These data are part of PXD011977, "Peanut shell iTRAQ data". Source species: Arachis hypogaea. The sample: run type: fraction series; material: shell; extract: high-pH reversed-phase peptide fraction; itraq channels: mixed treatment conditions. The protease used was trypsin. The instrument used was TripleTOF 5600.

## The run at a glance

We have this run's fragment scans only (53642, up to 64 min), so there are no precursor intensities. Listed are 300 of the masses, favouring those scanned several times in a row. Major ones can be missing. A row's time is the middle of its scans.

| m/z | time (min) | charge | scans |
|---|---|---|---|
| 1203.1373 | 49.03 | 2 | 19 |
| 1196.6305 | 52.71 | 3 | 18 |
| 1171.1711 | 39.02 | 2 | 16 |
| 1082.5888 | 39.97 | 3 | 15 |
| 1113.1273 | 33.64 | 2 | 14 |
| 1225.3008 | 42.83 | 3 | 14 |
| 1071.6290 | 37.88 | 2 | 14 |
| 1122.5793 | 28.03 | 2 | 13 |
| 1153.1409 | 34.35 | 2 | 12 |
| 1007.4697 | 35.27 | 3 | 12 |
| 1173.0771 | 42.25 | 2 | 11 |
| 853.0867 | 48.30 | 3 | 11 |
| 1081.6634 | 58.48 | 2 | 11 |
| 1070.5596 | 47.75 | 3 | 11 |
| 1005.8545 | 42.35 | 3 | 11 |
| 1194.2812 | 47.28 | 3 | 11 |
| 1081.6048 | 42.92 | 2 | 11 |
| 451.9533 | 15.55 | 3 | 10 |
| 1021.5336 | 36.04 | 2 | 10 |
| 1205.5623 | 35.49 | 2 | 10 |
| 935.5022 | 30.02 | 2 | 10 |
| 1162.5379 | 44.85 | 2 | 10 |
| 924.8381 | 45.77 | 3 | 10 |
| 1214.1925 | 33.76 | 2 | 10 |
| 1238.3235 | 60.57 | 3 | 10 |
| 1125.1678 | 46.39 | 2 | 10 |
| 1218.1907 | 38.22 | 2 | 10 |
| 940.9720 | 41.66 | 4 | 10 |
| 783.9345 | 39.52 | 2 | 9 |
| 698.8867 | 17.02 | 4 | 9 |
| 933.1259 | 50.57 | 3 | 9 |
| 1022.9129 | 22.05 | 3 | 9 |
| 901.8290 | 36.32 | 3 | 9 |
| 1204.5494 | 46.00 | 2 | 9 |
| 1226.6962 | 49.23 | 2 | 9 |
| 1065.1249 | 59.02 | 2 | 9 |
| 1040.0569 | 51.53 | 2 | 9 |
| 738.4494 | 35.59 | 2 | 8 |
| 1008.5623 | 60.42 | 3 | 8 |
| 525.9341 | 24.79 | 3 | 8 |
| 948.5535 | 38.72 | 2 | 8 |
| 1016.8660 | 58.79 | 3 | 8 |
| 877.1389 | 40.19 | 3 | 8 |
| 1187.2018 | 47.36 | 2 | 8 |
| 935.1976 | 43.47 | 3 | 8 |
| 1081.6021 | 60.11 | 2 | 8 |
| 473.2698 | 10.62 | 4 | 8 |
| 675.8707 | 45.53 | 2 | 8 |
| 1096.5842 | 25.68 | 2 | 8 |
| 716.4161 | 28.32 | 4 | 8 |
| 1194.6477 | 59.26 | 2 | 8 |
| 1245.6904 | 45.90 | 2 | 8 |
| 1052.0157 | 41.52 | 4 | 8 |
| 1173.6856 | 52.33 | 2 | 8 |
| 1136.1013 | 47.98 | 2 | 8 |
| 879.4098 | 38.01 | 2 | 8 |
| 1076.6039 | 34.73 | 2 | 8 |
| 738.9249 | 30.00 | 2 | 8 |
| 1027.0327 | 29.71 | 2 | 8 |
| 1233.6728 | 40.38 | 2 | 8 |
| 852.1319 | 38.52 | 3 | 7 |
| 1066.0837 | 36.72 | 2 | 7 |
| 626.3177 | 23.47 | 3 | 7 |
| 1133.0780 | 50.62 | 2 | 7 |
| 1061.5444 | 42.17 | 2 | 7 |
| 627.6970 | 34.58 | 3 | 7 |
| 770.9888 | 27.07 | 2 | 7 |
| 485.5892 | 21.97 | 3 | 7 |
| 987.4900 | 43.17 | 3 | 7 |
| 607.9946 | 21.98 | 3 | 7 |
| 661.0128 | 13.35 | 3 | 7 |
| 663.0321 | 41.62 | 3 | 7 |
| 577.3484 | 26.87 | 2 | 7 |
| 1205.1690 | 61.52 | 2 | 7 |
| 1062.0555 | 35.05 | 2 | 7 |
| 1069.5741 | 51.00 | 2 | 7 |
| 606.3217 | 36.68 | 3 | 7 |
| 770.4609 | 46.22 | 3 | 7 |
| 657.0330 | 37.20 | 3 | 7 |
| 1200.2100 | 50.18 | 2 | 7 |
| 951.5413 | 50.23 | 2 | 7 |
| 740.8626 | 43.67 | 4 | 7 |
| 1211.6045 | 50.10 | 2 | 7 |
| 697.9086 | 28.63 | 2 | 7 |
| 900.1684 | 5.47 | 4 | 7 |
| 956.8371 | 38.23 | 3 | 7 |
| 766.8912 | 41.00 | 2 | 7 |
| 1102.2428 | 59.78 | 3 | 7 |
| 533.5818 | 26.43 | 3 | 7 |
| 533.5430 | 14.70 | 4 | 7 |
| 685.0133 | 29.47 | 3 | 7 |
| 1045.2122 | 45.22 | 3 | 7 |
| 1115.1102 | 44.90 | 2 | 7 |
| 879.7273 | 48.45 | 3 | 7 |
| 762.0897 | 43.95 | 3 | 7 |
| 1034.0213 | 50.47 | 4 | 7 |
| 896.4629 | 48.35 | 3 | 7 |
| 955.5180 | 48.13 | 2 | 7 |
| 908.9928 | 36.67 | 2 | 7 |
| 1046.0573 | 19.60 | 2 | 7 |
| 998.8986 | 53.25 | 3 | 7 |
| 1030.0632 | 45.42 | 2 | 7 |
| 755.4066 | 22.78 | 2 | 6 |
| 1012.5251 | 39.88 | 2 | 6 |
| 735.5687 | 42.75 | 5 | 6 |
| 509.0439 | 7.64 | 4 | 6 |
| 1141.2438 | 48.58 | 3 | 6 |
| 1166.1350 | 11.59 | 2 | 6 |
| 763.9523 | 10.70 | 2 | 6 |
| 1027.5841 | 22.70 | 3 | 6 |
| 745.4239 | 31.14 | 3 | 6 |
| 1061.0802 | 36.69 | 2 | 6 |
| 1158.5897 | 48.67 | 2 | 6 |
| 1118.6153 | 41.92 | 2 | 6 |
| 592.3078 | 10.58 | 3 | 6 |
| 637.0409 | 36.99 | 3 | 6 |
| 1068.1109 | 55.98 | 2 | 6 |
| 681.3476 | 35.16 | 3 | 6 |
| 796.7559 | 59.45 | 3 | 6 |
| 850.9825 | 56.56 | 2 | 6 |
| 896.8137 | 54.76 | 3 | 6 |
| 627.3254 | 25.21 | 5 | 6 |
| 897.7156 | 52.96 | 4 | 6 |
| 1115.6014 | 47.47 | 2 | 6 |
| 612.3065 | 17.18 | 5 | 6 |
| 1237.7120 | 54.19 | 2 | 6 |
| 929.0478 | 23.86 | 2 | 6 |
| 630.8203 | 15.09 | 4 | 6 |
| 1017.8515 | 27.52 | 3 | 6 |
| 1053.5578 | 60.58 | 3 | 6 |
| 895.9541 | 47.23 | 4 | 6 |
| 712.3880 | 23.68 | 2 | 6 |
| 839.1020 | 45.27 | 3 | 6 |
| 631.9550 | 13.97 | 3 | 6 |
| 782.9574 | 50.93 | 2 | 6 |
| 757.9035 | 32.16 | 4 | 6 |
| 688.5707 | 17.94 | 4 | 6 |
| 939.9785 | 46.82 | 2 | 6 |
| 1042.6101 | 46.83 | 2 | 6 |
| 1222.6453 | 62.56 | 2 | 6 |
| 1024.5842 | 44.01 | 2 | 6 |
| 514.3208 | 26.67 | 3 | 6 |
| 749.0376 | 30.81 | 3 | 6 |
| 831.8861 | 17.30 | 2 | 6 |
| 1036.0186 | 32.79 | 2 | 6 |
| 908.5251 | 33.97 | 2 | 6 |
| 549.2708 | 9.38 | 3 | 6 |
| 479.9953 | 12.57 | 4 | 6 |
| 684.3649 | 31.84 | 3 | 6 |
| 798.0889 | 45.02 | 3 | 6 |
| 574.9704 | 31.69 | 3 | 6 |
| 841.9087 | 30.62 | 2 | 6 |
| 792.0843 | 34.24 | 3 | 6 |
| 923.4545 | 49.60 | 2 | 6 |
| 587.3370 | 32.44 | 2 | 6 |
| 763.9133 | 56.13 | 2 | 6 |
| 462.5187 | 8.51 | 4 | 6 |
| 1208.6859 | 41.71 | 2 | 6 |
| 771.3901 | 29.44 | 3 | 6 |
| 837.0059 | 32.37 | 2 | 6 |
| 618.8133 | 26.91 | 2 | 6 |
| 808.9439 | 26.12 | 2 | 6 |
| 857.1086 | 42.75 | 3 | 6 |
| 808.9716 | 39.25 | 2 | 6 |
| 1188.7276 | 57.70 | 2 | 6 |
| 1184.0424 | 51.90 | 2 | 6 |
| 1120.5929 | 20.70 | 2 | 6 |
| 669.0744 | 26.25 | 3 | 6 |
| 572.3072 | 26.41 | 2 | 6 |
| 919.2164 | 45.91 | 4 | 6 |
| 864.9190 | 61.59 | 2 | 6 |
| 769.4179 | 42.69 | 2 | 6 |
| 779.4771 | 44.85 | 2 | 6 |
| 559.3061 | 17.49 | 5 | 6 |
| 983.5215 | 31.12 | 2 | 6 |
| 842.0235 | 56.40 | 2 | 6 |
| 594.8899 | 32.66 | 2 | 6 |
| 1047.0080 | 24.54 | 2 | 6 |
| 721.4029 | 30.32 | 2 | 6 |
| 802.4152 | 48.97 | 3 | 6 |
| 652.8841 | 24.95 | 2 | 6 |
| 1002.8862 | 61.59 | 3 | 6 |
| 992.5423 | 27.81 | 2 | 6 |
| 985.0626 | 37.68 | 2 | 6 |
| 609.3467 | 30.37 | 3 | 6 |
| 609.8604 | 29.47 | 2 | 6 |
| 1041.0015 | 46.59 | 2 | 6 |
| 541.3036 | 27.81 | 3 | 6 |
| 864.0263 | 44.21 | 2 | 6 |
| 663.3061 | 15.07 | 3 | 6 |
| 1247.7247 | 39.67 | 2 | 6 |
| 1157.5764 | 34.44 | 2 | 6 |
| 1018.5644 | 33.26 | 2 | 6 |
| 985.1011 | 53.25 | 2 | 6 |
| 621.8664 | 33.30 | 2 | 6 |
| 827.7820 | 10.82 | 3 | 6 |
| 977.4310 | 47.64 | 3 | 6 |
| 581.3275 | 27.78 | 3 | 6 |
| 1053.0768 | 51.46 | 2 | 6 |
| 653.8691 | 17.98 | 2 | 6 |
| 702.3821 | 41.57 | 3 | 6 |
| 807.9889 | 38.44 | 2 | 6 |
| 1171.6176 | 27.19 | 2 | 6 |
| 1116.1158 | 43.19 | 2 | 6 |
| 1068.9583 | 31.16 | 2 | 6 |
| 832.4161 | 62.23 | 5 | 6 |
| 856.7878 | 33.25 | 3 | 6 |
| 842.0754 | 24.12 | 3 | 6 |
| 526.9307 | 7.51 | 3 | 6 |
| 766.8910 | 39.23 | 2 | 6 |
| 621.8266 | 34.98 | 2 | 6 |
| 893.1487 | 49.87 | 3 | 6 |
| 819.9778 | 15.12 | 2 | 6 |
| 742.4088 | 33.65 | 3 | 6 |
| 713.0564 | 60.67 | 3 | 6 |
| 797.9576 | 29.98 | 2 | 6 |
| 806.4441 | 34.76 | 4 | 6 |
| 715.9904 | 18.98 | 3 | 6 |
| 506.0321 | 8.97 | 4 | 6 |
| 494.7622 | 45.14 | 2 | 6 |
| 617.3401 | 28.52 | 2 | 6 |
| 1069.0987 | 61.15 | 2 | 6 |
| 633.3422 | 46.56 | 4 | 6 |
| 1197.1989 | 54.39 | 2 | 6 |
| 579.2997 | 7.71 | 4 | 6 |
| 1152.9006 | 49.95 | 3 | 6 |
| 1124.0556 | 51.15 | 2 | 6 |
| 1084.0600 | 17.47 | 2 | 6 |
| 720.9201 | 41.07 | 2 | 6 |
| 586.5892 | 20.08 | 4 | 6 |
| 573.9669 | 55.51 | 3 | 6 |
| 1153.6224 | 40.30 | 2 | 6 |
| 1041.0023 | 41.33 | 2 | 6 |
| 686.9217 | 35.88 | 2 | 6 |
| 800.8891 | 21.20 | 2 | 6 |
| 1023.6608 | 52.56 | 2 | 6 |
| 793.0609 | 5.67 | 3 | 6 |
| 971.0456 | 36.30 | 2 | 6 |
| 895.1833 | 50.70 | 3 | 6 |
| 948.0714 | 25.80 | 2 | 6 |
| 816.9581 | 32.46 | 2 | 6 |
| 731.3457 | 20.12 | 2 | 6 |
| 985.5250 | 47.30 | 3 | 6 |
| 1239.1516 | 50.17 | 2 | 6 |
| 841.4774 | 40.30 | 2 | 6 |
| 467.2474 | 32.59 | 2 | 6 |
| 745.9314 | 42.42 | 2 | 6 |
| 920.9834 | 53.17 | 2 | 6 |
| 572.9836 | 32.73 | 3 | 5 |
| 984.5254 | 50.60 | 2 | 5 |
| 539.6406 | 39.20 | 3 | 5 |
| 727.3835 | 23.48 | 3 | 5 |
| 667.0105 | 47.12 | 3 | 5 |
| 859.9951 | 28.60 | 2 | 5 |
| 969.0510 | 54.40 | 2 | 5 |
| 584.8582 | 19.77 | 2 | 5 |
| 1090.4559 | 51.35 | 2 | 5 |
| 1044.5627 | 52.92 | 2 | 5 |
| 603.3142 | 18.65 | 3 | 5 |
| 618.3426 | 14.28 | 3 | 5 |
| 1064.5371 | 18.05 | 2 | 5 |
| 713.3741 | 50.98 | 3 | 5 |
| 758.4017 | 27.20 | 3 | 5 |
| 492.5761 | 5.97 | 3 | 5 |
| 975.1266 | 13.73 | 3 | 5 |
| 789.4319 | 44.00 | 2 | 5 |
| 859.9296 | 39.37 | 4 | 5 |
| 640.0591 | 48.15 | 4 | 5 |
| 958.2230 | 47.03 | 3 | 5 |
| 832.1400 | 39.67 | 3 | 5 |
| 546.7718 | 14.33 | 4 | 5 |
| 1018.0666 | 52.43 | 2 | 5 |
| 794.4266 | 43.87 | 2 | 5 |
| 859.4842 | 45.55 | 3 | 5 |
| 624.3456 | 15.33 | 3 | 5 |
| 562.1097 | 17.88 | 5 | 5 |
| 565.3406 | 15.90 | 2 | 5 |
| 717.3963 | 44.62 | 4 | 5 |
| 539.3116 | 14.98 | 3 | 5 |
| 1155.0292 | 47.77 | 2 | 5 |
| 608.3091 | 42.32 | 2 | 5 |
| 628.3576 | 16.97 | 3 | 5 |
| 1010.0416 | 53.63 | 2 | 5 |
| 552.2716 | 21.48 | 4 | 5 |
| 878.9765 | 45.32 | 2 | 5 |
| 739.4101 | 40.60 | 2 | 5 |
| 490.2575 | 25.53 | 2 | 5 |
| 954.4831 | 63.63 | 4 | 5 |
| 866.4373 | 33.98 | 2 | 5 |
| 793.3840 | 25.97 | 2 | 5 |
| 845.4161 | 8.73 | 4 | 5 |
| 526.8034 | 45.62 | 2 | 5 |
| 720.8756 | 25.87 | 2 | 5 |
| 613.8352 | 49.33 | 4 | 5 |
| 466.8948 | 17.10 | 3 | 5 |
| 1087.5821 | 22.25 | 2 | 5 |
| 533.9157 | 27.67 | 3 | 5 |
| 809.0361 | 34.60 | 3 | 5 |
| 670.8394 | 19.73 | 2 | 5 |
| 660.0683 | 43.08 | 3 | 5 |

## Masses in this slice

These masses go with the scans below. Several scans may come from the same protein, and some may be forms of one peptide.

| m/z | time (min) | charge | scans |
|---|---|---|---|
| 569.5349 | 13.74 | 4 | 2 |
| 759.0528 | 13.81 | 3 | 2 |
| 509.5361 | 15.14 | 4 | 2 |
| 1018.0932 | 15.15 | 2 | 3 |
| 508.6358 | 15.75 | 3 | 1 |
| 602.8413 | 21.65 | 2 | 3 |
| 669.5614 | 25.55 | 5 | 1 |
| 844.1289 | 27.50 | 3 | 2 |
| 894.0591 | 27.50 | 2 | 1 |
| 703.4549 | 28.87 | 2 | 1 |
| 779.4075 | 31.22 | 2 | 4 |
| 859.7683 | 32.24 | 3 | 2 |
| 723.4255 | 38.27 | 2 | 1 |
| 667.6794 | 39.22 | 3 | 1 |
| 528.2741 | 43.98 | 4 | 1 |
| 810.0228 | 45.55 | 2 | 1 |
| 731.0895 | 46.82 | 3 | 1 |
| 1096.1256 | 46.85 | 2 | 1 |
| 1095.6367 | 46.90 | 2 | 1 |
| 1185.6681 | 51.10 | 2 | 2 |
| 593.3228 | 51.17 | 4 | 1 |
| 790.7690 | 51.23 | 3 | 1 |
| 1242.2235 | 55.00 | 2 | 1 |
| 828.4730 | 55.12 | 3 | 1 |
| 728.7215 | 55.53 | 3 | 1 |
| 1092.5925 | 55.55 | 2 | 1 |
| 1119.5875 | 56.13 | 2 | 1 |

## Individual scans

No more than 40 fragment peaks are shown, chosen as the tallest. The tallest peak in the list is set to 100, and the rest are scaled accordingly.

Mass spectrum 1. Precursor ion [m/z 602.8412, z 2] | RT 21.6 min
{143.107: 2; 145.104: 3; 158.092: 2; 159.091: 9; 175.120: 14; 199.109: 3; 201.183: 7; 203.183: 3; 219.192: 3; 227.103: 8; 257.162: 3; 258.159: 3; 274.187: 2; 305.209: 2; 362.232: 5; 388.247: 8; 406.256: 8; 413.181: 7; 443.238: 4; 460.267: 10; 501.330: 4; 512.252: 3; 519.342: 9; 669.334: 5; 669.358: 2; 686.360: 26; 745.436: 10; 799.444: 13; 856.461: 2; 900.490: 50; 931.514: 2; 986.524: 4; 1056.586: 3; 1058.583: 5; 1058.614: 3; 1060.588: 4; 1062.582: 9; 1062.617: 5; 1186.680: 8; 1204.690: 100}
Peak labels: {"y1 +R": 175.120, "y2 +V": 274.187, "y3 +W": 460.267, "y5 +PE": 686.360, "y6 +L": 799.444, "b1 +[+304.2054]-T": 406.256, "b2 +L": 519.342, "b4 +PE": 745.436, "b5 +W": 931.514, "y1-NH3": 158.092, "y2-NH3": 257.162, "y3-NH3": 443.238, "y5-NH3": 669.334, "b2-H2O": 501.330, "p": 1204.690, "PEW internal": 413.181, "PEWV internal": 512.252, "imm W": 159.091, "tag ion": 305.209}
Ranking: {"[+304.2054]-TLPEWVR": "firm, 99%"}
From: Legume lectin domain-containing protein (Ahy_A07g036504, A0A445CGB9)

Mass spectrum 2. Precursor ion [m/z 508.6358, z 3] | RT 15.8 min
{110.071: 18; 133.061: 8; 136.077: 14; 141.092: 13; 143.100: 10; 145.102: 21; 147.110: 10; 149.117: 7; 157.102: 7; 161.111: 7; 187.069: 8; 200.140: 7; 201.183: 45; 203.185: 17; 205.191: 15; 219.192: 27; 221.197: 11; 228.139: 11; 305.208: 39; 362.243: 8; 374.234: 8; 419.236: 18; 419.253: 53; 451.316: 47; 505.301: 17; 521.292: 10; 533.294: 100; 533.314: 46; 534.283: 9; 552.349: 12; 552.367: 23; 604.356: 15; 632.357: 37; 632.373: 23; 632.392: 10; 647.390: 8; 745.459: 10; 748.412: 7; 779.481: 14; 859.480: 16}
Peak labels: {"y1 +K[+304.2054]": 451.316, "y2 +T": 552.367, "y4 +NL": 779.481, "b1 +[+304.2054]-N": 419.253, "b2 +N": 533.294, "b3 +V": 632.373, "b4 +L": 745.459, "b5 +N": 859.480, "a2": 505.301}
Ranking: {"[+304.2054]-NNVLNLTK[+304.2054]": "firm, 99%"}
From: Legume lectin domain-containing protein (Ahy_A07g036504, A0A445CGB9)

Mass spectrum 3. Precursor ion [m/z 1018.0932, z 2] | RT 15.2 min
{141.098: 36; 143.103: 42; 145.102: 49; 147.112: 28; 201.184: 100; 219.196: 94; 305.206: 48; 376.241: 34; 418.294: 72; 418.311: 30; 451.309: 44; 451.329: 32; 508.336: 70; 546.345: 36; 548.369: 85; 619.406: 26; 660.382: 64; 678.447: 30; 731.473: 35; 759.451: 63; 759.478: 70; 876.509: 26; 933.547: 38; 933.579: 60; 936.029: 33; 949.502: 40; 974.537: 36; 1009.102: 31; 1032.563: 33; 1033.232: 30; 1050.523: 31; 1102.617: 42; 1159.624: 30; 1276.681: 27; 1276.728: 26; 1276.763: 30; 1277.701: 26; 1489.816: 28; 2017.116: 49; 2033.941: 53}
Peak labels: {"y2 +GK[+304.2054]": 508.336, "y4 +GL": 678.447, "y7 +GPT": 933.579, "y11": 1276.728, "y13 +NV": 1489.816, "b1 +[+304.2054]-L": 418.294, "b3 +GA": 546.345, "b5 +NV": 759.478, "b9": 1102.617, "b10 +G": 1159.624, "a5": 731.473, "p-H2O²⁺": 1009.102}
Ranking: {"[+304.2054]-LGANVGSAQGPTGLGK[+304.2054]": "good, 90%"}
From: Photosystem II D2 protein (DS421_19g655850, A0A6B9V8M8)

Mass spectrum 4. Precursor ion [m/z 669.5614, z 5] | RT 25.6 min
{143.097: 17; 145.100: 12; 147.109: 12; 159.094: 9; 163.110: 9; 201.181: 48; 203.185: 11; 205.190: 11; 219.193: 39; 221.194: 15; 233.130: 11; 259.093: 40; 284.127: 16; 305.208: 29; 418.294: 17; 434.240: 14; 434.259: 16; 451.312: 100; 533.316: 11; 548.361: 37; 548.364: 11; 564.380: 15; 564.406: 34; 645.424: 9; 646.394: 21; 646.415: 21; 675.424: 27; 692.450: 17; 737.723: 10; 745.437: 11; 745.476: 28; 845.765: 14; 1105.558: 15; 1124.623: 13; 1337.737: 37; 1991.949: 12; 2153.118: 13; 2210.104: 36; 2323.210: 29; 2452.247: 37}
Peak labels: {"y1 +K[+304.2054]": 451.312, "y2 +L": 564.406, "y3 +Q": 692.450, "b1 +[+304.2054]-E": 434.259, "b4 +K[+304.2054]EE": 1124.623, "b13": 2153.118, "b14 +G": 2210.104, "b14²⁺": 1105.558, "b15 +I": 2323.210, "b16 +E": 2452.247, "y3-NH3": 675.424, "tag ion": 305.208}
Ranking: {"[+304.2054]-EK[+304.2054]EEVTVDREVDDGIETVQLK[+304.2054]": "good, 90%"}
From: Electron transfer flavoprotein alpha/beta-subunit N-terminal domain-containing protein (Ahy_B09g098079, A0A444XQN2)

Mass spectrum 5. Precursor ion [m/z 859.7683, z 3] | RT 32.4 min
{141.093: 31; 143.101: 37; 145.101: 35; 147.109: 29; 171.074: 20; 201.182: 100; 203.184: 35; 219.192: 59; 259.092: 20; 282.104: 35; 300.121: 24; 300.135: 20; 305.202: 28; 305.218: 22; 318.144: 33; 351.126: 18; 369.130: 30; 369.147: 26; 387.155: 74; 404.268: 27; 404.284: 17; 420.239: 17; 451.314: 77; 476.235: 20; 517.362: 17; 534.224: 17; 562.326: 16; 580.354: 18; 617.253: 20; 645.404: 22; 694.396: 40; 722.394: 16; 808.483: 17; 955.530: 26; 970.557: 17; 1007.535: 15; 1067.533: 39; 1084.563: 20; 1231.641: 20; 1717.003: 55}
Peak labels: {"y1 +K[+304.2054]": 451.314, "y2 +E": 580.354, "y3 +N": 694.396, "y5 +FN": 955.530, "y6 +E": 1084.563, "y7 +F": 1231.641, "y6-NH3": 1067.533, "b3-H2O": 300.121, "b4-H2O": 387.155, "b5-H2O": 534.224}
Ranking: {"[+42.0106]-SSTSFTFNK[+304.2054]FEFNNEK[+304.2054]": "good, 90%"}
From: Legume lectin domain-containing protein (Ahy_A07g036504, A0A445CGB9)

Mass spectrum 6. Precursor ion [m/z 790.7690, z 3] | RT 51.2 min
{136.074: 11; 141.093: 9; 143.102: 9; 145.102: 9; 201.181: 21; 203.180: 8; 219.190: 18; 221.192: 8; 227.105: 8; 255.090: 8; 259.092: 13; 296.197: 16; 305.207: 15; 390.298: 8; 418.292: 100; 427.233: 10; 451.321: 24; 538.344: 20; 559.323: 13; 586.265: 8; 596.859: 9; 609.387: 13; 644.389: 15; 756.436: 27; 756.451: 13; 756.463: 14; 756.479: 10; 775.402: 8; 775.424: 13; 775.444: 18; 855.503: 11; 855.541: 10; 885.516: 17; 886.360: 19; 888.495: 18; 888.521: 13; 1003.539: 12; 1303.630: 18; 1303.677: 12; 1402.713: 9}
Peak labels: {"y1 +K[+304.2054]": 451.321, "y2 +S": 538.344, "y3 +A": 609.387, "y4 +F": 756.451, "y5 +V": 855.541, "b1 +[+304.2054]-L": 418.292, "b3 +PE": 644.389, "b4 +M": 775.424, "b5 +I": 888.521, "b6 +D": 1003.539, "b9 +QGD": 1303.630, "b10 +V": 1402.713, "y3-H2O²⁺": 296.197, "a1": 390.298}
Ranking: {"[+304.2054]-LPEMIDQGDVLVFASK[+304.2054]": "firm, 99%"}
From: RNA helicase (Ahy_A06g027130, A0A445CMR5)

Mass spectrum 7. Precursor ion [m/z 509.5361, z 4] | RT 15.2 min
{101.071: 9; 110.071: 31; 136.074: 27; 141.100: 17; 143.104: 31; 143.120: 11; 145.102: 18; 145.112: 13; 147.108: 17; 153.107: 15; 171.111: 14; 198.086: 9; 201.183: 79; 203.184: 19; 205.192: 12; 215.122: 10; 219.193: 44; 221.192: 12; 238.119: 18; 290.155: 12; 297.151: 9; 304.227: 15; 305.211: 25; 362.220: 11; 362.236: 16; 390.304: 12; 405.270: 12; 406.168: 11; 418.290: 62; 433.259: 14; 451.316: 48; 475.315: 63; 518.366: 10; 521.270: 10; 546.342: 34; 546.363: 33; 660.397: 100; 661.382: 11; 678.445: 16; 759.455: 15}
Peak labels: {"y1 +K[+304.2054]": 451.316, "y4 +GLG": 678.445, "b1 +[+304.2054]-L": 418.290, "b2 +G": 475.315, "b3 +A": 546.363, "b4 +N": 660.397, "b5 +V": 759.455, "a1": 390.304, "a3": 518.366, "imm Q": 101.071, "tag ion": 305.211}
Ranking: {"[+304.2054]-LGANVGSAQGPTGLGK[+304.2054]": "good, 90%"}
From: Photosystem II D2 protein (DS421_19g655850, A0A6B9V8M8)

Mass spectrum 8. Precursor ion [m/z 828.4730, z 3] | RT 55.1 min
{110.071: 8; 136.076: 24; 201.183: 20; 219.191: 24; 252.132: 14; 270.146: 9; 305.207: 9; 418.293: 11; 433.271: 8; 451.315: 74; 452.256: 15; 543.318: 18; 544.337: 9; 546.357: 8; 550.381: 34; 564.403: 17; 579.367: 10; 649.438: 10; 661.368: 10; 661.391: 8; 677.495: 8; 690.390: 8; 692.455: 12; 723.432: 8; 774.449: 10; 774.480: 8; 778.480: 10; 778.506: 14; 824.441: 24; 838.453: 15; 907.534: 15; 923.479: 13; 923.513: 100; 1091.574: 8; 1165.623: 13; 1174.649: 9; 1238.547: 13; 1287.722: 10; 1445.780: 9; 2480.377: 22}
Peak labels: {"y1 +K[+304.2054]": 451.315, "y2 +V": 550.381, "y4 +EV": 778.506, "y5 +E": 907.534, "b1 +[+304.2054]-Q": 433.271, "b2 +L": 546.357, "b3 +D": 661.391, "b4 +Y": 824.441, "b5 +V": 923.513, "y11-H2O²⁺": 723.432, "b8-H2O": 1174.649, "b9-H2O": 1287.722, "b11-H2O": 1445.780, "PAT-H2O internal": 252.132, "PAT internal": 270.146, "imm Y": 136.076}
Ranking: {"[+304.2054]-QLDYVPATISALEEVVK[+304.2054]": "firm, 99%"}
From: (S)-2-hydroxy-acid oxidase (Ahy_A07g036955, A0A445CHH2)

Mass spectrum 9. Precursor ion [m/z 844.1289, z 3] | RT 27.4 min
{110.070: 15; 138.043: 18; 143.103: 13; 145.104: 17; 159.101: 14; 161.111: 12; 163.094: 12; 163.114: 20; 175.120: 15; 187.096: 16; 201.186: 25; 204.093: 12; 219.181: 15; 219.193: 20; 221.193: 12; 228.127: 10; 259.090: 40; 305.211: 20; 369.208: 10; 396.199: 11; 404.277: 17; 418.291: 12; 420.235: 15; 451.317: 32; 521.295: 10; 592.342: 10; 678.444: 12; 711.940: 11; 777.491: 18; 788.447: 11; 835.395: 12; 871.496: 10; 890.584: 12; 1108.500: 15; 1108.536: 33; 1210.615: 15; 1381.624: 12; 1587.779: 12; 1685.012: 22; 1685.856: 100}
Peak labels: {"y1 +K[+304.2054]": 451.317, "y3 +NL": 678.444, "y5 +IV": 890.584, "y10²⁺": 711.940, "b1 +[+304.2054]-D": 420.235, "b2 +T": 521.295, "b8": 1108.536, "imm H": 110.070, "tag ion": 305.211}
Ranking: {"[+304.2054]-DTAGNMVDPVAQHIVNLK[+304.2054]": "good, 90%"}
From: UDP-arabinopyranose mutase (Ahy_A04g018072, A0A445DCU5)

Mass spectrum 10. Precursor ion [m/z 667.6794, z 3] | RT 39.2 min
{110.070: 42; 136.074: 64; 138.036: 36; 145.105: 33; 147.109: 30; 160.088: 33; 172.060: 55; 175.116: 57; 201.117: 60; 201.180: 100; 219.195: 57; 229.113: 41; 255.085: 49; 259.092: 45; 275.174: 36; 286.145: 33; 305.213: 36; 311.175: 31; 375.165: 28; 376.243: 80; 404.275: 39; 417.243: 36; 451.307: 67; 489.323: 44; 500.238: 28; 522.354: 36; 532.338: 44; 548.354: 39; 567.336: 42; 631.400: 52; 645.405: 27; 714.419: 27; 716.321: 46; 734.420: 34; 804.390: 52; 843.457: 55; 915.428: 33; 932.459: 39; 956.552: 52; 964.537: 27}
Peak labels: {"y1 +R": 175.116, "y3 +IE": 417.243, "y7": 804.390, "y8 +Q": 932.459, "b1 +[+304.2054]-V": 404.275, "b2 +Y": 567.336, "b3 +F": 714.419, "b4 +E": 843.457, "b5 +L": 956.552, "y2-H2O": 286.145, "y8-NH3": 915.428, "imm Y": 136.074, "tag ion": 305.213}
Ranking: {"[+304.2054]-VYFELIQSQGDIER": "firm, 99%"}
From: AAA+ ATPase domain-containing protein (Ahy_Scaffold1g106756, A0A444WRY6)

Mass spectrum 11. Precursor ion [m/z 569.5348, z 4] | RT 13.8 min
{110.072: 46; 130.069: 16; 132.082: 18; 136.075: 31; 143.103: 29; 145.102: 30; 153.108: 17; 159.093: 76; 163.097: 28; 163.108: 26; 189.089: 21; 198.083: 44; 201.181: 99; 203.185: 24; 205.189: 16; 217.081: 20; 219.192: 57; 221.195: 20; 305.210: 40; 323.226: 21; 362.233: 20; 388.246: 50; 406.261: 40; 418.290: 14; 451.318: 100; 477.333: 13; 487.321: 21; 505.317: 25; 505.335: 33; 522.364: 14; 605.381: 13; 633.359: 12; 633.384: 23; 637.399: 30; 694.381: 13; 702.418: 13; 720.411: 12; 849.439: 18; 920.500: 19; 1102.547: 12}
Peak labels: {"y1 +K[+304.2054]": 451.318, "y2 +W": 637.399, "b1 +[+304.2054]-T": 406.261, "b2 +V": 505.335, "b3 +Q": 633.384, "b4 +S": 720.411, "b6 +EA": 920.500, "b2-H2O": 487.321, "b4-H2O": 702.418, "a2": 477.333, "imm W": 159.093}
Ranking: {"[+304.2054]-TVQSEAVDSSSQDWK[+304.2054]": "firm, 99%"}
From: RNA helicase (Ahy_B04g071986, A0A444ZM60)

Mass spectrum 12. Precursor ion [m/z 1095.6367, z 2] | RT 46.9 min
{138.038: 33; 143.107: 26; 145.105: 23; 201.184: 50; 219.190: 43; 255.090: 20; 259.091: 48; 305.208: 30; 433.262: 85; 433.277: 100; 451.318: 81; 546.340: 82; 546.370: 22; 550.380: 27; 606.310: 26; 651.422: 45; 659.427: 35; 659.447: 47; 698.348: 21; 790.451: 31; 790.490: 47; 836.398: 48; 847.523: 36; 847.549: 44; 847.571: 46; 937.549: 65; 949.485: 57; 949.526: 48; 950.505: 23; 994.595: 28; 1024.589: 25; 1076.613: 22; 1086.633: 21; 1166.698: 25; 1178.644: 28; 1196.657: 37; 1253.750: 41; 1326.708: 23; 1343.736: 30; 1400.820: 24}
Peak labels: {"y1 +K[+304.2054]": 451.318, "y2 +V": 550.380, "y3 +T": 651.422, "y5 +PV": 847.549, "y8 +ATF": 1166.698, "y9 +S": 1253.750, "y10 +F": 1400.820, "b1 +[+304.2054]-Q": 433.277, "b3 +IL": 659.447, "b4 +M": 790.490, "b5 +F": 937.549, "b6 +S": 1024.589, "b8 +AT": 1196.657, "b9 +F": 1343.736, "b8-H2O": 1178.644, "b9-NH3": 1326.708, "p-H2O²⁺": 1086.633}
Ranking: {"[+304.2054]-QILMFSATFPVTVK[+304.2054]": "firm, 99%"}
From: RNA helicase (Ahy_B04g071986, A0A444ZM60)

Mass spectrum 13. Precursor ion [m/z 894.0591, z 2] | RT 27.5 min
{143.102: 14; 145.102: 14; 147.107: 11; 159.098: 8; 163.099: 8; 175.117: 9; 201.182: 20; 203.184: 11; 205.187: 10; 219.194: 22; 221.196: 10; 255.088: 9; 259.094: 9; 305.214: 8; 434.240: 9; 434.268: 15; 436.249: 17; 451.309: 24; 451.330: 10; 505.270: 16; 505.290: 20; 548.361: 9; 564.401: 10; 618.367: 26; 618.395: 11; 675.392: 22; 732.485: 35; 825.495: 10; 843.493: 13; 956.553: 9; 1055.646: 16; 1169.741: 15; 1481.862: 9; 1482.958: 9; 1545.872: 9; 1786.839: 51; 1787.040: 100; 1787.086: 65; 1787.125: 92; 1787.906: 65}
Peak labels: {"y1 +K[+304.2054]": 451.309, "y2 +L": 564.401, "y4 +PA": 732.485, "y9": 1169.741, "b2 +[+304.2054]-EA": 505.290, "b3 +I": 618.367, "b4 +G": 675.392, "b6 +PA": 843.493, "b7 +L": 956.553, "b8 +V": 1055.646, "y3-NH3": 618.395, "y8-NH3²⁺": 548.361}
Ranking: {"[+304.2054]-EAIGPALVPALK[+304.2054]": "firm, 99%"}
From: UDP-arabinopyranose mutase (Ahy_A04g018072, A0A445DCU5)

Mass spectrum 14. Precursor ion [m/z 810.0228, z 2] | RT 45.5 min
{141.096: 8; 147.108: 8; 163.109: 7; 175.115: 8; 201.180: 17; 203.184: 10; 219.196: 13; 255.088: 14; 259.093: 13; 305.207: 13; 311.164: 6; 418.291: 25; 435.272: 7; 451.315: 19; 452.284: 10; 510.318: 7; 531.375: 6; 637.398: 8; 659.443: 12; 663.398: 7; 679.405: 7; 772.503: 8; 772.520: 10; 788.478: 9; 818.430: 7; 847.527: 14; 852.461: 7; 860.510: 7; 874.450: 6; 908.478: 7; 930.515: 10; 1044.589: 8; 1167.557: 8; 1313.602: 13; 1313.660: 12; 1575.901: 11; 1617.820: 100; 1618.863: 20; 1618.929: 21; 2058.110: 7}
Peak labels: {"y1 +K[+304.2054]": 451.315, "y2 +W": 637.398, "y4 +PL": 847.527, "b1 +[+304.2054]-I": 418.291, "b2 +L": 531.375, "b3 +Q": 659.443, "b4 +I": 772.520}
Ranking: {"[+304.2054]-ILQIPLWK[+304.2054]": "firm, 99%"}
From: Protein Ycf2 (Ahy_A03g013515, A0A445DVJ9)

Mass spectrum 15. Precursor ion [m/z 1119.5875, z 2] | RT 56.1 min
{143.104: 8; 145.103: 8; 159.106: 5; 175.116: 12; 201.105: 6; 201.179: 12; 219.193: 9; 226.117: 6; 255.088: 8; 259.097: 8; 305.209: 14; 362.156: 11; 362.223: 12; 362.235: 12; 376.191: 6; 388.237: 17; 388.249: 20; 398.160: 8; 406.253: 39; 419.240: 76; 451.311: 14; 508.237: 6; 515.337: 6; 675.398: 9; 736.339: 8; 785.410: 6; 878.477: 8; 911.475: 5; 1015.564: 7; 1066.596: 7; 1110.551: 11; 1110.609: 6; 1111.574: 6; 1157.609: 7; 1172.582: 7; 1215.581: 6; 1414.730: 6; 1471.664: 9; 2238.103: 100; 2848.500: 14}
Peak labels: {"y1 +R": 175.116, "y3 +PF": 419.240, "y7": 911.475, "y9 +FN": 1172.582, "b1 +[+304.2054]-T": 406.253, "b4 +PAT": 675.398, "b7 +PFF": 1066.596}
Ranking: {"[+304.2054]-TPATPFFFNTLYDPFR": "good, 90%"}
From: UDP-arabinopyranose mutase (Ahy_A04g018072, A0A445DCU5)

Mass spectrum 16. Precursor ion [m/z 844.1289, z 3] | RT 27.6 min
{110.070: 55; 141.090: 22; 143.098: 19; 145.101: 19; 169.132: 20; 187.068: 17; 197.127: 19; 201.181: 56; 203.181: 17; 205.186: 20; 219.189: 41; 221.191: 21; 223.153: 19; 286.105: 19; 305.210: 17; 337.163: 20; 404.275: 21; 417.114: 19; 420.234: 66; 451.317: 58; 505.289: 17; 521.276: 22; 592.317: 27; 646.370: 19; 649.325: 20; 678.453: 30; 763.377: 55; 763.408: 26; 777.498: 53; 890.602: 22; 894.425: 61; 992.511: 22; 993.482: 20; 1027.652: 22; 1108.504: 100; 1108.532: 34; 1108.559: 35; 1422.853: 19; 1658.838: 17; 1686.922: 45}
Same precursor as scan 9 and at about the same time. Shared peaks include scan 9's b1, b8, y1, y3 and y5.
Peak labels: {"y1 +K[+304.2054]": 451.317, "y3 +NL": 678.453, "y4 +V": 777.498, "y5 +I": 890.602, "y6 +H": 1027.652, "y10": 1422.853, "b1 +[+304.2054]-D": 420.234, "b2 +T": 521.276, "b3 +A": 592.317, "b5 +GN": 763.377, "b6 +M": 894.425, "b7 +V": 993.482, "b8 +D": 1108.532, "imm H": 110.070, "tag ion": 305.210}
Ranking: {"[+304.2054]-DTAGNMVDPVAQHIVNLK[+304.2054]": "firm, 99%"}
From: UDP-arabinopyranose mutase (Ahy_A04g018072, A0A445DCU5)

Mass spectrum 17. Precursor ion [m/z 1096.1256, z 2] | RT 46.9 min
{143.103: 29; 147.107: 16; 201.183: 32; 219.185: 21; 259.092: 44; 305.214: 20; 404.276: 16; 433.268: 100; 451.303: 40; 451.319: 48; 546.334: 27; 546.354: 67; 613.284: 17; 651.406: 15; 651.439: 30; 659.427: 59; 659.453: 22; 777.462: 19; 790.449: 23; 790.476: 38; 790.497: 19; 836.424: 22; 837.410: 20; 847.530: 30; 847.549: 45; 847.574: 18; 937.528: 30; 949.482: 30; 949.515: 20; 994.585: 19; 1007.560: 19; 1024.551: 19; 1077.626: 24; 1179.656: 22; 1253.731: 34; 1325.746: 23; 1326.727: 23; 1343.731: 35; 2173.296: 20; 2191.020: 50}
Peak labels: {"y1 +K[+304.2054]": 451.319, "y3 +TV": 651.439, "y5 +PV": 847.549, "y9": 1253.731, "b1 +[+304.2054]-Q": 433.268, "b2 +I": 546.354, "b3 +L": 659.427, "b4 +M": 790.476, "b9": 1343.731, "b6-NH3": 1007.560}
Ranking: {"[+304.2054]-QILMFSATFPVTVK[+304.2054] as its M+1 isotope": "firm, 99%"}
From: RNA helicase (Ahy_B04g071986, A0A444ZM60)

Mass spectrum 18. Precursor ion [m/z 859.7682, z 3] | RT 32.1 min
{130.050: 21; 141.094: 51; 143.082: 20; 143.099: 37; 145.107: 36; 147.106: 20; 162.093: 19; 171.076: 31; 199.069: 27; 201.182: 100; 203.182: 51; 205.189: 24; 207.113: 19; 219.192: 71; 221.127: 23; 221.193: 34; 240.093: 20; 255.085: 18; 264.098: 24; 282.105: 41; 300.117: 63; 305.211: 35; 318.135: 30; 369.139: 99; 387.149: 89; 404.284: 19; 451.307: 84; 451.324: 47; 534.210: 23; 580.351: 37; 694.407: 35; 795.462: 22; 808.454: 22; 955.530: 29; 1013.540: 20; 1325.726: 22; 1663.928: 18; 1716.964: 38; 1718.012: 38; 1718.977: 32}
The same precursor as scan 5 and at about the same time. Recurring here: scan 5's y1, y2, y3 and y5.
Peak labels: {"y1 +K[+304.2054]": 451.324, "y2 +E": 580.351, "y3 +N": 694.407, "y4 +N": 808.454, "y5 +F": 955.530, "y8 +K[+304.2054]FE": 1663.928, "y11²⁺ +TFN": 1013.540, "b1 +[+42.0106]-S": 130.050, "b3 +ST": 318.135, "b2-H2O": 199.069, "b3-H2O": 300.117, "b4-H2O": 387.149, "b5-H2O": 534.210, "tag ion": 305.211}
Ranking: {"[+42.0106]-SSTSFTFNK[+304.2054]FEFNNEK[+304.2054]": "firm, 99%"}
From: Legume lectin domain-containing protein (Ahy_A07g036504, A0A445CGB9)

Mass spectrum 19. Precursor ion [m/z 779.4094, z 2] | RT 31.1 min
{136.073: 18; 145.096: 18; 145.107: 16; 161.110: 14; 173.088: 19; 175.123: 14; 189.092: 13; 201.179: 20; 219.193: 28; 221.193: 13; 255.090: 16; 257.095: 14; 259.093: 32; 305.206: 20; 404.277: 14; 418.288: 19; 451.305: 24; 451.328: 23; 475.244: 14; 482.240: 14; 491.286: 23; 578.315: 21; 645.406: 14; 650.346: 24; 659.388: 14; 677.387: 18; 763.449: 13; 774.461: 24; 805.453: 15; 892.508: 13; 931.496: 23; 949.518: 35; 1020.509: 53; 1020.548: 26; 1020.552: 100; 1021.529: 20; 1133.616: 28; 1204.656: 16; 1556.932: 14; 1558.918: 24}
Peak labels: {"b1 +[+304.2054]-W": 491.286, "b2 +S": 578.315, "b3 +V": 677.387, "b4 +Q": 805.453, "b6 +SG": 949.518, "b7 +A": 1020.548, "b8 +I": 1133.616, "b9 +A": 1204.656, "b3-H2O": 659.388, "b6-H2O": 931.496, "imm Y": 136.073}
Ranking: {"[+304.2054]-WSVQSGAIATAY": "firm, 99%"}
From: Legume lectin domain-containing protein (Ahy_A07g036504, A0A445CGB9)

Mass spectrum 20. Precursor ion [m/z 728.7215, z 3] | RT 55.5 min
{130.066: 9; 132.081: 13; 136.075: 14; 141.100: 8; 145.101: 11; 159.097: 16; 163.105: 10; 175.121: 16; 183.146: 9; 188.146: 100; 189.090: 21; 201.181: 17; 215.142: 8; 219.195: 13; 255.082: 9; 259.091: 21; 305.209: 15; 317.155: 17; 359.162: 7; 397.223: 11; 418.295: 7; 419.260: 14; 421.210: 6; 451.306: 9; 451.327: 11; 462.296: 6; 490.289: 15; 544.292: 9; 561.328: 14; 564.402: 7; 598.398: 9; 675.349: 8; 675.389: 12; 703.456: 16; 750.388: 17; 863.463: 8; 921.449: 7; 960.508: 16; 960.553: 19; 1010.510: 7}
Peak labels: {"y1 +R": 175.121, "y5": 750.388, "y6 +L": 863.463, "y7 +P": 960.508, "b1 +[+304.2054]-N": 419.260, "b2 +A": 490.289, "b3 +A": 561.328, "b7": 1010.510, "b3-NH3": 544.292, "b6-H2O": 921.449, "a2": 462.296, "imm Y": 136.075, "tag ion": 305.209}
Ranking: {"[+304.2054]-NAANYTALTPLWFLER": "good, 90%"}
From: Acetate/butyrate--CoA ligase AAE7, peroxisomal (Ahy_B01g055564, A0A445AWH6)

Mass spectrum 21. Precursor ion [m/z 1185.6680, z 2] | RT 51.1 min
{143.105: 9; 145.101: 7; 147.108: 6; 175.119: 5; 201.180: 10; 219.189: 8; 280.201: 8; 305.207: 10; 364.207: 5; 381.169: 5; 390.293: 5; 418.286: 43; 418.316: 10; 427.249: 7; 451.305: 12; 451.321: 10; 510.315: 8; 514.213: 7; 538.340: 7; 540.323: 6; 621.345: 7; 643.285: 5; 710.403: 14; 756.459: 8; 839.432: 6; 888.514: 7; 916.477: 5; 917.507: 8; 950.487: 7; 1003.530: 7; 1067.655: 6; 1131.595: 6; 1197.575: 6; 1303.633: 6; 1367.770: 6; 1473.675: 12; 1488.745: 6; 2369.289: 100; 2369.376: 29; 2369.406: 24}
The same neutral mass as scan 6, in a different charge state and at about the same time. Recurring here: that scan's b1, b5, b6, b9, y1, y2 and y4.
Peak labels: {"y1 +K[+304.2054]": 451.321, "y2 +S": 538.340, "y4 +FA": 756.459, "y7 +VLV": 1067.655, "y10 +QGD": 1367.770, "b1 +[+304.2054]-L": 418.286, "b5": 888.514, "b6 +D": 1003.530, "b7 +Q": 1131.595, "b9 +GD": 1303.633, "a1": 390.293}
Ranking: {"[+304.2054]-LPEMIDQGDVLVFASK[+304.2054]": "good, 90%"}
From: RNA helicase (Ahy_A06g027130, A0A445CMR5)

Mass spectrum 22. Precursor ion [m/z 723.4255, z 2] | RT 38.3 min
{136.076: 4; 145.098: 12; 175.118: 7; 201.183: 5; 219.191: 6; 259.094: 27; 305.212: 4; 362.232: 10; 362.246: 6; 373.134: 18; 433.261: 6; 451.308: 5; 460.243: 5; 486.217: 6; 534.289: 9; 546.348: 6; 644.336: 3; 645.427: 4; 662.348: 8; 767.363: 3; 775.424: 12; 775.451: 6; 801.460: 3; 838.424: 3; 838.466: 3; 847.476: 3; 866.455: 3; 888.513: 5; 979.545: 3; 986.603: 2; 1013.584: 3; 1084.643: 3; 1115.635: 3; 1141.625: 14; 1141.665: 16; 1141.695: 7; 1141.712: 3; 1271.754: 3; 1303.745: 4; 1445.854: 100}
Peak labels: {"y1 +R": 175.118, "y4 +GLD": 460.243, "y7 +VLE": 801.460, "y9 +LV": 1013.584, "y10 +A": 1084.643, "b1 +[+304.2054]-G": 362.232, "b2 +A": 433.261, "b3 +L": 546.348, "b4 +V": 645.427, "b7 +VLE": 986.603, "b10 +GLD": 1271.754, "p": 1445.854, "tag ion": 305.212}
Ranking: {"[+304.2054]-GALVVLEGLDR": "good, 90%"}
From: Thymidylate kinase (Ahy_A08g040258, A0A445BZD7)

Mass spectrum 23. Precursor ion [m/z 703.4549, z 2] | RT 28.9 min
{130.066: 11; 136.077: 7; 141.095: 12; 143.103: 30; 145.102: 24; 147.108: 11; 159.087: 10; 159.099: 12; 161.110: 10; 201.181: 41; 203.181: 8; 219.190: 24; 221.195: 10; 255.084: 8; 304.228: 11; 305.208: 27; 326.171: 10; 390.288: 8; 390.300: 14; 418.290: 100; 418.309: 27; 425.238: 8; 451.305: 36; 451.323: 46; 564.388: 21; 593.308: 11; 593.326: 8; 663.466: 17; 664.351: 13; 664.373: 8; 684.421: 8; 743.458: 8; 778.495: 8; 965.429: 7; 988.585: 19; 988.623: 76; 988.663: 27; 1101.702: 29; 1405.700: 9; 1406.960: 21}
Peak labels: {"y1 +K[+304.2054]": 451.323, "y2 +I": 564.388, "y3 +V": 663.466, "y4 +D": 778.495, "y6 +PI": 988.623, "b1 +[+304.2054]-L": 418.290, "b4 +PID": 743.458, "a1": 390.300, "PID internal": 326.171, "PIDV internal": 425.238, "tag ion": 305.208}
Ranking: {"[+304.2054]-LPIDVIK[+304.2054]": "tentative, 40%", "[+304.2054]-LPIDVLK[+304.2054]": "tentative, 40%", "[+304.2054]-ILPDVLK[+304.2054]": "speculative, 15%"}
From: Uncharacterized protein (Ahy_A08g037763, A0A445BRQ3), if the peptide is right

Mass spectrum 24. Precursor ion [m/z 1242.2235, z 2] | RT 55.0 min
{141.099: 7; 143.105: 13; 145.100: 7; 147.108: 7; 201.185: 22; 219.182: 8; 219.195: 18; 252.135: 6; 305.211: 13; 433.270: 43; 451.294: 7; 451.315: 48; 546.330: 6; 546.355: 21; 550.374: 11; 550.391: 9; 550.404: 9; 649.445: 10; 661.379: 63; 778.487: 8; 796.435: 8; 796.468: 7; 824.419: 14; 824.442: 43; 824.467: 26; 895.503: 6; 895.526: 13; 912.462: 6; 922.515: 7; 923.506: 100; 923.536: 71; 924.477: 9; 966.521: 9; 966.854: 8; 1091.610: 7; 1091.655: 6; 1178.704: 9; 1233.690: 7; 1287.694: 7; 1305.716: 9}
The same neutral mass as scan 8, in a different charge state and at about the same time. The peaks in common include scan 8's b1, b2, b3, b4, b5, y1 and y2.
Peak labels: {"y1 +K[+304.2054]": 451.315, "y2 +V": 550.391, "y3 +V": 649.445, "y4 +E": 778.487, "y7 +ALE": 1091.655, "y8 +S": 1178.704, "b1 +[+304.2054]-Q": 433.270, "b2 +L": 546.355, "b3 +D": 661.379, "b4 +Y": 824.442, "b5 +V": 923.506, "b7 +PA": 1091.610, "b9 +TI": 1305.716, "p-NH3²⁺": 1233.690, "tag ion": 305.211}
Ranking: {"[+304.2054]-QLDYVPATISALEEVVK[+304.2054]": "firm, 99%"}
From: (S)-2-hydroxy-acid oxidase (Ahy_A07g036955, A0A445CHH2)

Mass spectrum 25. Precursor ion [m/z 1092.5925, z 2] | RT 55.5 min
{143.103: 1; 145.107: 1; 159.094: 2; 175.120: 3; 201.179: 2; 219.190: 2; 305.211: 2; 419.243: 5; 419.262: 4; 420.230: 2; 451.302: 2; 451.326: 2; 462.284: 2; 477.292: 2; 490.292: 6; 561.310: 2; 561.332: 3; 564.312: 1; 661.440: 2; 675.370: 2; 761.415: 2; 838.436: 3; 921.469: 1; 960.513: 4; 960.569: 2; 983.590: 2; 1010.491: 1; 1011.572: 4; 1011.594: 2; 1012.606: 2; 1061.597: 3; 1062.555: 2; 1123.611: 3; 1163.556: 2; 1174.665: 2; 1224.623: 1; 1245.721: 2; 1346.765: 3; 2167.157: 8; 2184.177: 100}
Same neutral mass as scan 20, at another charge and at about the same time. The peaks in common include scan 20's b1, b2, b3, y1 and y7.
Peak labels: {"y1 +R": 175.120, "y4 +FLE": 564.312, "y7 +PLW": 960.513, "y8 +T": 1061.597, "y9 +L": 1174.665, "y10 +A": 1245.721, "y11 +T": 1346.765, "b1 +[+304.2054]-N": 419.262, "b2 +A": 490.292, "b3 +A": 561.332, "b4 +N": 675.370, "b5 +Y": 838.436, "b8 +TAL": 1123.611, "b6-H2O": 921.469, "p": 2184.177, "imm W": 159.094}
Ranking: {"[+304.2054]-NAANYTALTPLWFLER": "firm, 99%"}
From: Acetate/butyrate--CoA ligase AAE7, peroxisomal (Ahy_B01g055564, A0A445AWH6)

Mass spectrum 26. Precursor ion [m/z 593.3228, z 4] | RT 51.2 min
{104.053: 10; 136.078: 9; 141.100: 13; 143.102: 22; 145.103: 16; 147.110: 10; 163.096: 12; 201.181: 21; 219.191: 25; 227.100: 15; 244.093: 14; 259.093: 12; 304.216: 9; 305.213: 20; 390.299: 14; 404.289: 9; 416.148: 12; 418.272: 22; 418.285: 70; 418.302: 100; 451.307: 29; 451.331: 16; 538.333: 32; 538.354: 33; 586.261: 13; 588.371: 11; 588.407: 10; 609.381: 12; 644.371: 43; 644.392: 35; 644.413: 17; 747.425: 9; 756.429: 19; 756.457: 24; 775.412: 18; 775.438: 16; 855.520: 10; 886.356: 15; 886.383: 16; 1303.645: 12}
The same neutral mass as scan 6, in a different charge state and at about the same time. Recurring here: scan 6's b1, b3, b4, b9, y2, y3 and y4.
Peak labels: {"y2 +SK[+304.2054]": 538.354, "y3 +A": 609.381, "y4 +F": 756.457, "y5 +V": 855.520, "b1 +[+304.2054]-L": 418.302, "b3 +PE": 644.392, "b4 +M": 775.438, "b9": 1303.645, "a1": 390.299, "imm M": 104.053, "tag ion": 305.213}
Ranking: {"[+304.2054]-LPEMIDQGDVLVFASK[+304.2054]": "firm, 99%"}
From: RNA helicase (Ahy_A06g027130, A0A445CMR5)

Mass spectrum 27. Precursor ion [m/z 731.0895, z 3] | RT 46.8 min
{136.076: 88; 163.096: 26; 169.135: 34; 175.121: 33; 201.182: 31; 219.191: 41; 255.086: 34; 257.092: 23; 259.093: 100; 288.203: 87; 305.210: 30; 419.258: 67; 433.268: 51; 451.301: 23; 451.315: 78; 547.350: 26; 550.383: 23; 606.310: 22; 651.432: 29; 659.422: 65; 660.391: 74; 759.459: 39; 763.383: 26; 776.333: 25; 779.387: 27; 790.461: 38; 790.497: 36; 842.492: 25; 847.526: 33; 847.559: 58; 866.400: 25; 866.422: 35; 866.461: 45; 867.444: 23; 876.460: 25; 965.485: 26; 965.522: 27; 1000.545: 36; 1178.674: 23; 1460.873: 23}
Peak labels: {"y1 +K[+304.2054]": 451.315, "y2 +V": 550.383, "y3 +T": 651.432, "b1 +[+304.2054]-Q": 433.268, "tag ion": 305.210}
Ranking: {"[+304.2054]-QILMFSATFPVTVK[+304.2054] as its M+1 isotope": "good, 85%"}
From: RNA helicase (Ahy_B04g071986, A0A444ZM60)

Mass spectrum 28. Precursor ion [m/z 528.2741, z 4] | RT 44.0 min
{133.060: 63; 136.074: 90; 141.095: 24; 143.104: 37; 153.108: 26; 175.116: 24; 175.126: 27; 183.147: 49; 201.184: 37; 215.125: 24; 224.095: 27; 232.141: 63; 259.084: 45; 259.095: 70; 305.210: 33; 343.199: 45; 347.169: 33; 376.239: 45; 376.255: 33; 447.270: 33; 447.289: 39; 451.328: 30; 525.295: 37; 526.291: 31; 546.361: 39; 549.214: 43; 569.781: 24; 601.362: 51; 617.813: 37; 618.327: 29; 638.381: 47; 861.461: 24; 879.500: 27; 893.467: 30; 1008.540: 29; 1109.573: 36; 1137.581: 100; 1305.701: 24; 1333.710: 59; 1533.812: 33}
Peak labels: {"y1 +N": 133.060, "y3 +PL": 343.199, "b5": 861.461, "b6 +F": 1008.540, "b7 +E": 1137.581, "b8²⁺ +P": 617.813, "b9 +V": 1333.710, "b11 +LS": 1533.812, "a9": 1305.701, "tag ion": 305.210}
Ranking: {"[+304.2054]-GIDRDFEPVLSMTPLN as its M+2 isotope": "firm, 98%"}
From: Photosystem II D2 protein (DS421_19g655850, A0A6B9V8M8)

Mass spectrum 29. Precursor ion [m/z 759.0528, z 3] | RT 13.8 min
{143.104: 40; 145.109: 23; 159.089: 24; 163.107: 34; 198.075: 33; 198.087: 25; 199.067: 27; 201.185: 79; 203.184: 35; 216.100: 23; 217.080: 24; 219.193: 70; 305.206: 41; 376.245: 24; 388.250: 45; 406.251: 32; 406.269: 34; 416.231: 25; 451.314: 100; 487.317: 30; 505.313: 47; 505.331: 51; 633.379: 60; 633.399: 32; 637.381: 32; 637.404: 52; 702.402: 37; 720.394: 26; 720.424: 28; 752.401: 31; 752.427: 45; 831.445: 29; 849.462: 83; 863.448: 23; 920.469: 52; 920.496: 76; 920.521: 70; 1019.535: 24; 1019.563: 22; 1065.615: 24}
The same neutral mass as scan 11, at another charge and at about the same time. Shared peaks include that scan's b2, b3, b4, b6, y1 and y2.
Peak labels: {"y1 +K[+304.2054]": 451.314, "y2 +W": 637.404, "y3 +D": 752.427, "b2 +[+304.2054]-TV": 505.331, "b3 +Q": 633.379, "b4 +S": 720.424, "b5 +E": 849.462, "b6 +A": 920.496, "b7 +V": 1019.563, "y4-NH3": 863.448, "b2-H2O": 487.317, "b4-H2O": 702.402, "b5-H2O": 831.445, "QS-H2O internal": 198.087, "QS internal": 216.100, "SE internal": 217.080, "imm W": 159.089}
Ranking: {"[+304.2054]-TVQSEAVDSSSQDWK[+304.2054]": "firm, 99%"}
From: RNA helicase (Ahy_B04g071986, A0A444ZM60)

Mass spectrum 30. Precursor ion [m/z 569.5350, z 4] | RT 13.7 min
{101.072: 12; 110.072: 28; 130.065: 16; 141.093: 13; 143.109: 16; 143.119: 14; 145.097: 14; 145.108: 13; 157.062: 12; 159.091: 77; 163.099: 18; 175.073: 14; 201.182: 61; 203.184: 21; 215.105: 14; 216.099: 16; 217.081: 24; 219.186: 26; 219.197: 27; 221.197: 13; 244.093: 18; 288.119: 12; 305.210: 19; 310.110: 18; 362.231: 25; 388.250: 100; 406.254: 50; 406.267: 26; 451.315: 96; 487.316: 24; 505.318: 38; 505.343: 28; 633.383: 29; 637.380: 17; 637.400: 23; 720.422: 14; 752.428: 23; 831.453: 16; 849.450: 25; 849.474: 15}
Same precursor as scan 11 and at about the same time. Recurring here: scan 11's b1, b3, b4, y1 and y2.
Peak labels: {"y1 +K[+304.2054]": 451.315, "y2 +W": 637.400, "y3 +D": 752.428, "b1 +[+304.2054]-T": 406.254, "b3 +VQ": 633.383, "b4 +S": 720.422, "b5 +E": 849.474, "b2-H2O": 487.316, "b5-H2O": 831.453, "SEA internal": 288.119, "imm Q": 101.072, "imm W": 159.091}
Ranking: {"[+304.2054]-TVQSEAVDSSSQDWK[+304.2054]": "firm, 99%"}
From: RNA helicase (Ahy_B04g071986, A0A444ZM60)

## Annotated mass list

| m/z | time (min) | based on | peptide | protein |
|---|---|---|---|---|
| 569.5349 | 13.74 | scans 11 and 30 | [+304.2054]-TVQSEAVDSSSQDWK[+304.2054] | RNA helicase (A0A444ZM60) |
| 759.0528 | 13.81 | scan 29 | [+304.2054]-TVQSEAVDSSSQDWK[+304.2054] | RNA helicase (A0A444ZM60) |
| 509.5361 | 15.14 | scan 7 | [+304.2054]-LGANVGSAQGPTGLGK[+304.2054] | Photosystem II D2 protein (A0A6B9V8M8) |
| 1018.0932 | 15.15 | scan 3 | [+304.2054]-LGANVGSAQGPTGLGK[+304.2054] | Photosystem II D2 protein (A0A6B9V8M8) |
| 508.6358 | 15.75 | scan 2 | [+304.2054]-NNVLNLTK[+304.2054] | Legume lectin domain-containing protein (A0A445CGB9) |
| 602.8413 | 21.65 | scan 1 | [+304.2054]-TLPEWVR | Legume lectin domain-containing protein (A0A445CGB9) |
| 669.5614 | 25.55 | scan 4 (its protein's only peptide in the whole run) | [+304.2054]-EK[+304.2054]EEVTVDREVDDGIETVQLK[+304.2054] | Electron transfer flavoprotein alpha/beta-subunit N-terminal domain-containing protein (A0A444XQN2) (rests on one peptide) |
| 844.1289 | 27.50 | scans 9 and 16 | [+304.2054]-DTAGNMVDPVAQHIVNLK[+304.2054] | UDP-arabinopyranose mutase (A0A445DCU5) |
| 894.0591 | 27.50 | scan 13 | [+304.2054]-EAIGPALVPALK[+304.2054] | UDP-arabinopyranose mutase (A0A445DCU5) |
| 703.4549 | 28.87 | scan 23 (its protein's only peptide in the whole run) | [+304.2054]-LPIDVIK[+304.2054] (only a guess) | Uncharacterized protein (A0A445BRQ3), if the peptide is right (rests on one peptide) |
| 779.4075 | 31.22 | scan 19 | [+304.2054]-WSVQSGAIATAY | Legume lectin domain-containing protein (A0A445CGB9) |
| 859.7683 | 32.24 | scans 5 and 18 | [+42.0106]-SSTSFTFNK[+304.2054]FEFNNEK[+304.2054] | Legume lectin domain-containing protein (A0A445CGB9) |
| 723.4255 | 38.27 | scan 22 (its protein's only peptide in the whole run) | [+304.2054]-GALVVLEGLDR | Thymidylate kinase (A0A445BZD7) (rests on one peptide) |
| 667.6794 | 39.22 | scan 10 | [+304.2054]-VYFELIQSQGDIER | AAA+ ATPase domain-containing protein (A0A444WRY6) |
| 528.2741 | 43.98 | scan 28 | [+304.2054]-GIDRDFEPVLSMTPLN as its M+2 isotope | Photosystem II D2 protein (A0A6B9V8M8) |
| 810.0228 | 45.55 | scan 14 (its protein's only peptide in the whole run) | [+304.2054]-ILQIPLWK[+304.2054] | Protein Ycf2 (A0A445DVJ9) (rests on one peptide) |
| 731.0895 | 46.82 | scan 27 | [+304.2054]-QILMFSATFPVTVK[+304.2054] as its M+1 isotope | RNA helicase (A0A444ZM60) |
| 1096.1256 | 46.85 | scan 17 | [+304.2054]-QILMFSATFPVTVK[+304.2054] as its M+1 isotope | RNA helicase (A0A444ZM60) |
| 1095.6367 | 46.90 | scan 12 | [+304.2054]-QILMFSATFPVTVK[+304.2054] | RNA helicase (A0A444ZM60) |
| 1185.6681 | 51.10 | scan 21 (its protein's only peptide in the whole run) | [+304.2054]-LPEMIDQGDVLVFASK[+304.2054] | RNA helicase (A0A445CMR5) (rests on one peptide) |
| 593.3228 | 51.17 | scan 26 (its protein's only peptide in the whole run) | [+304.2054]-LPEMIDQGDVLVFASK[+304.2054] | RNA helicase (A0A445CMR5) (rests on one peptide) |
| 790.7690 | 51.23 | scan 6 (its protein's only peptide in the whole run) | [+304.2054]-LPEMIDQGDVLVFASK[+304.2054] | RNA helicase (A0A445CMR5) (rests on one peptide) |
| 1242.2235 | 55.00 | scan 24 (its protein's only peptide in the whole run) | [+304.2054]-QLDYVPATISALEEVVK[+304.2054] | (S)-2-hydroxy-acid oxidase (A0A445CHH2) (rests on one peptide) |
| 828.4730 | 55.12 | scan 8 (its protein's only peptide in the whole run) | [+304.2054]-QLDYVPATISALEEVVK[+304.2054] | (S)-2-hydroxy-acid oxidase (A0A445CHH2) (rests on one peptide) |
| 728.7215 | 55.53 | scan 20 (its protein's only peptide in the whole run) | [+304.2054]-NAANYTALTPLWFLER | Acetate/butyrate--CoA ligase AAE7, peroxisomal (A0A445AWH6) (rests on one peptide) |
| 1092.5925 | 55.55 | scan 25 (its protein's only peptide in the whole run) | [+304.2054]-NAANYTALTPLWFLER | Acetate/butyrate--CoA ligase AAE7, peroxisomal (A0A445AWH6) (rests on one peptide) |
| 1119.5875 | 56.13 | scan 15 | [+304.2054]-TPATPFFFNTLYDPFR | UDP-arabinopyranose mutase (A0A445DCU5) |

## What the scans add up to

- Scans 1, 2, 5, 18 and 19: 4 peptides of Legume lectin domain-containing protein (Ahy_A07g036504, A0A445CGB9). These scans cover residues 2-17, 30-37, 158-169 and 202-208 of its 239 residues.
- Scans 3, 7 and 28: 2 peptides of Photosystem II D2 protein (DS421_19g655850, A0A6B9V8M8). These scans cover residues 537-552 and 671-686 of its 686 residues.
- Scans 9, 13, 15 and 16: 3 peptides of UDP-arabinopyranose mutase (Ahy_A04g018072, A0A445DCU5). These scans cover residues 107-140 and 213-224 of its 483 residues.
- Scans 11, 12, 17, 27, 29 and 30: 2 peptides of RNA helicase (Ahy_B04g071986, A0A444ZM60). These scans cover residues 93-107 and 305-318 of its 504 residues.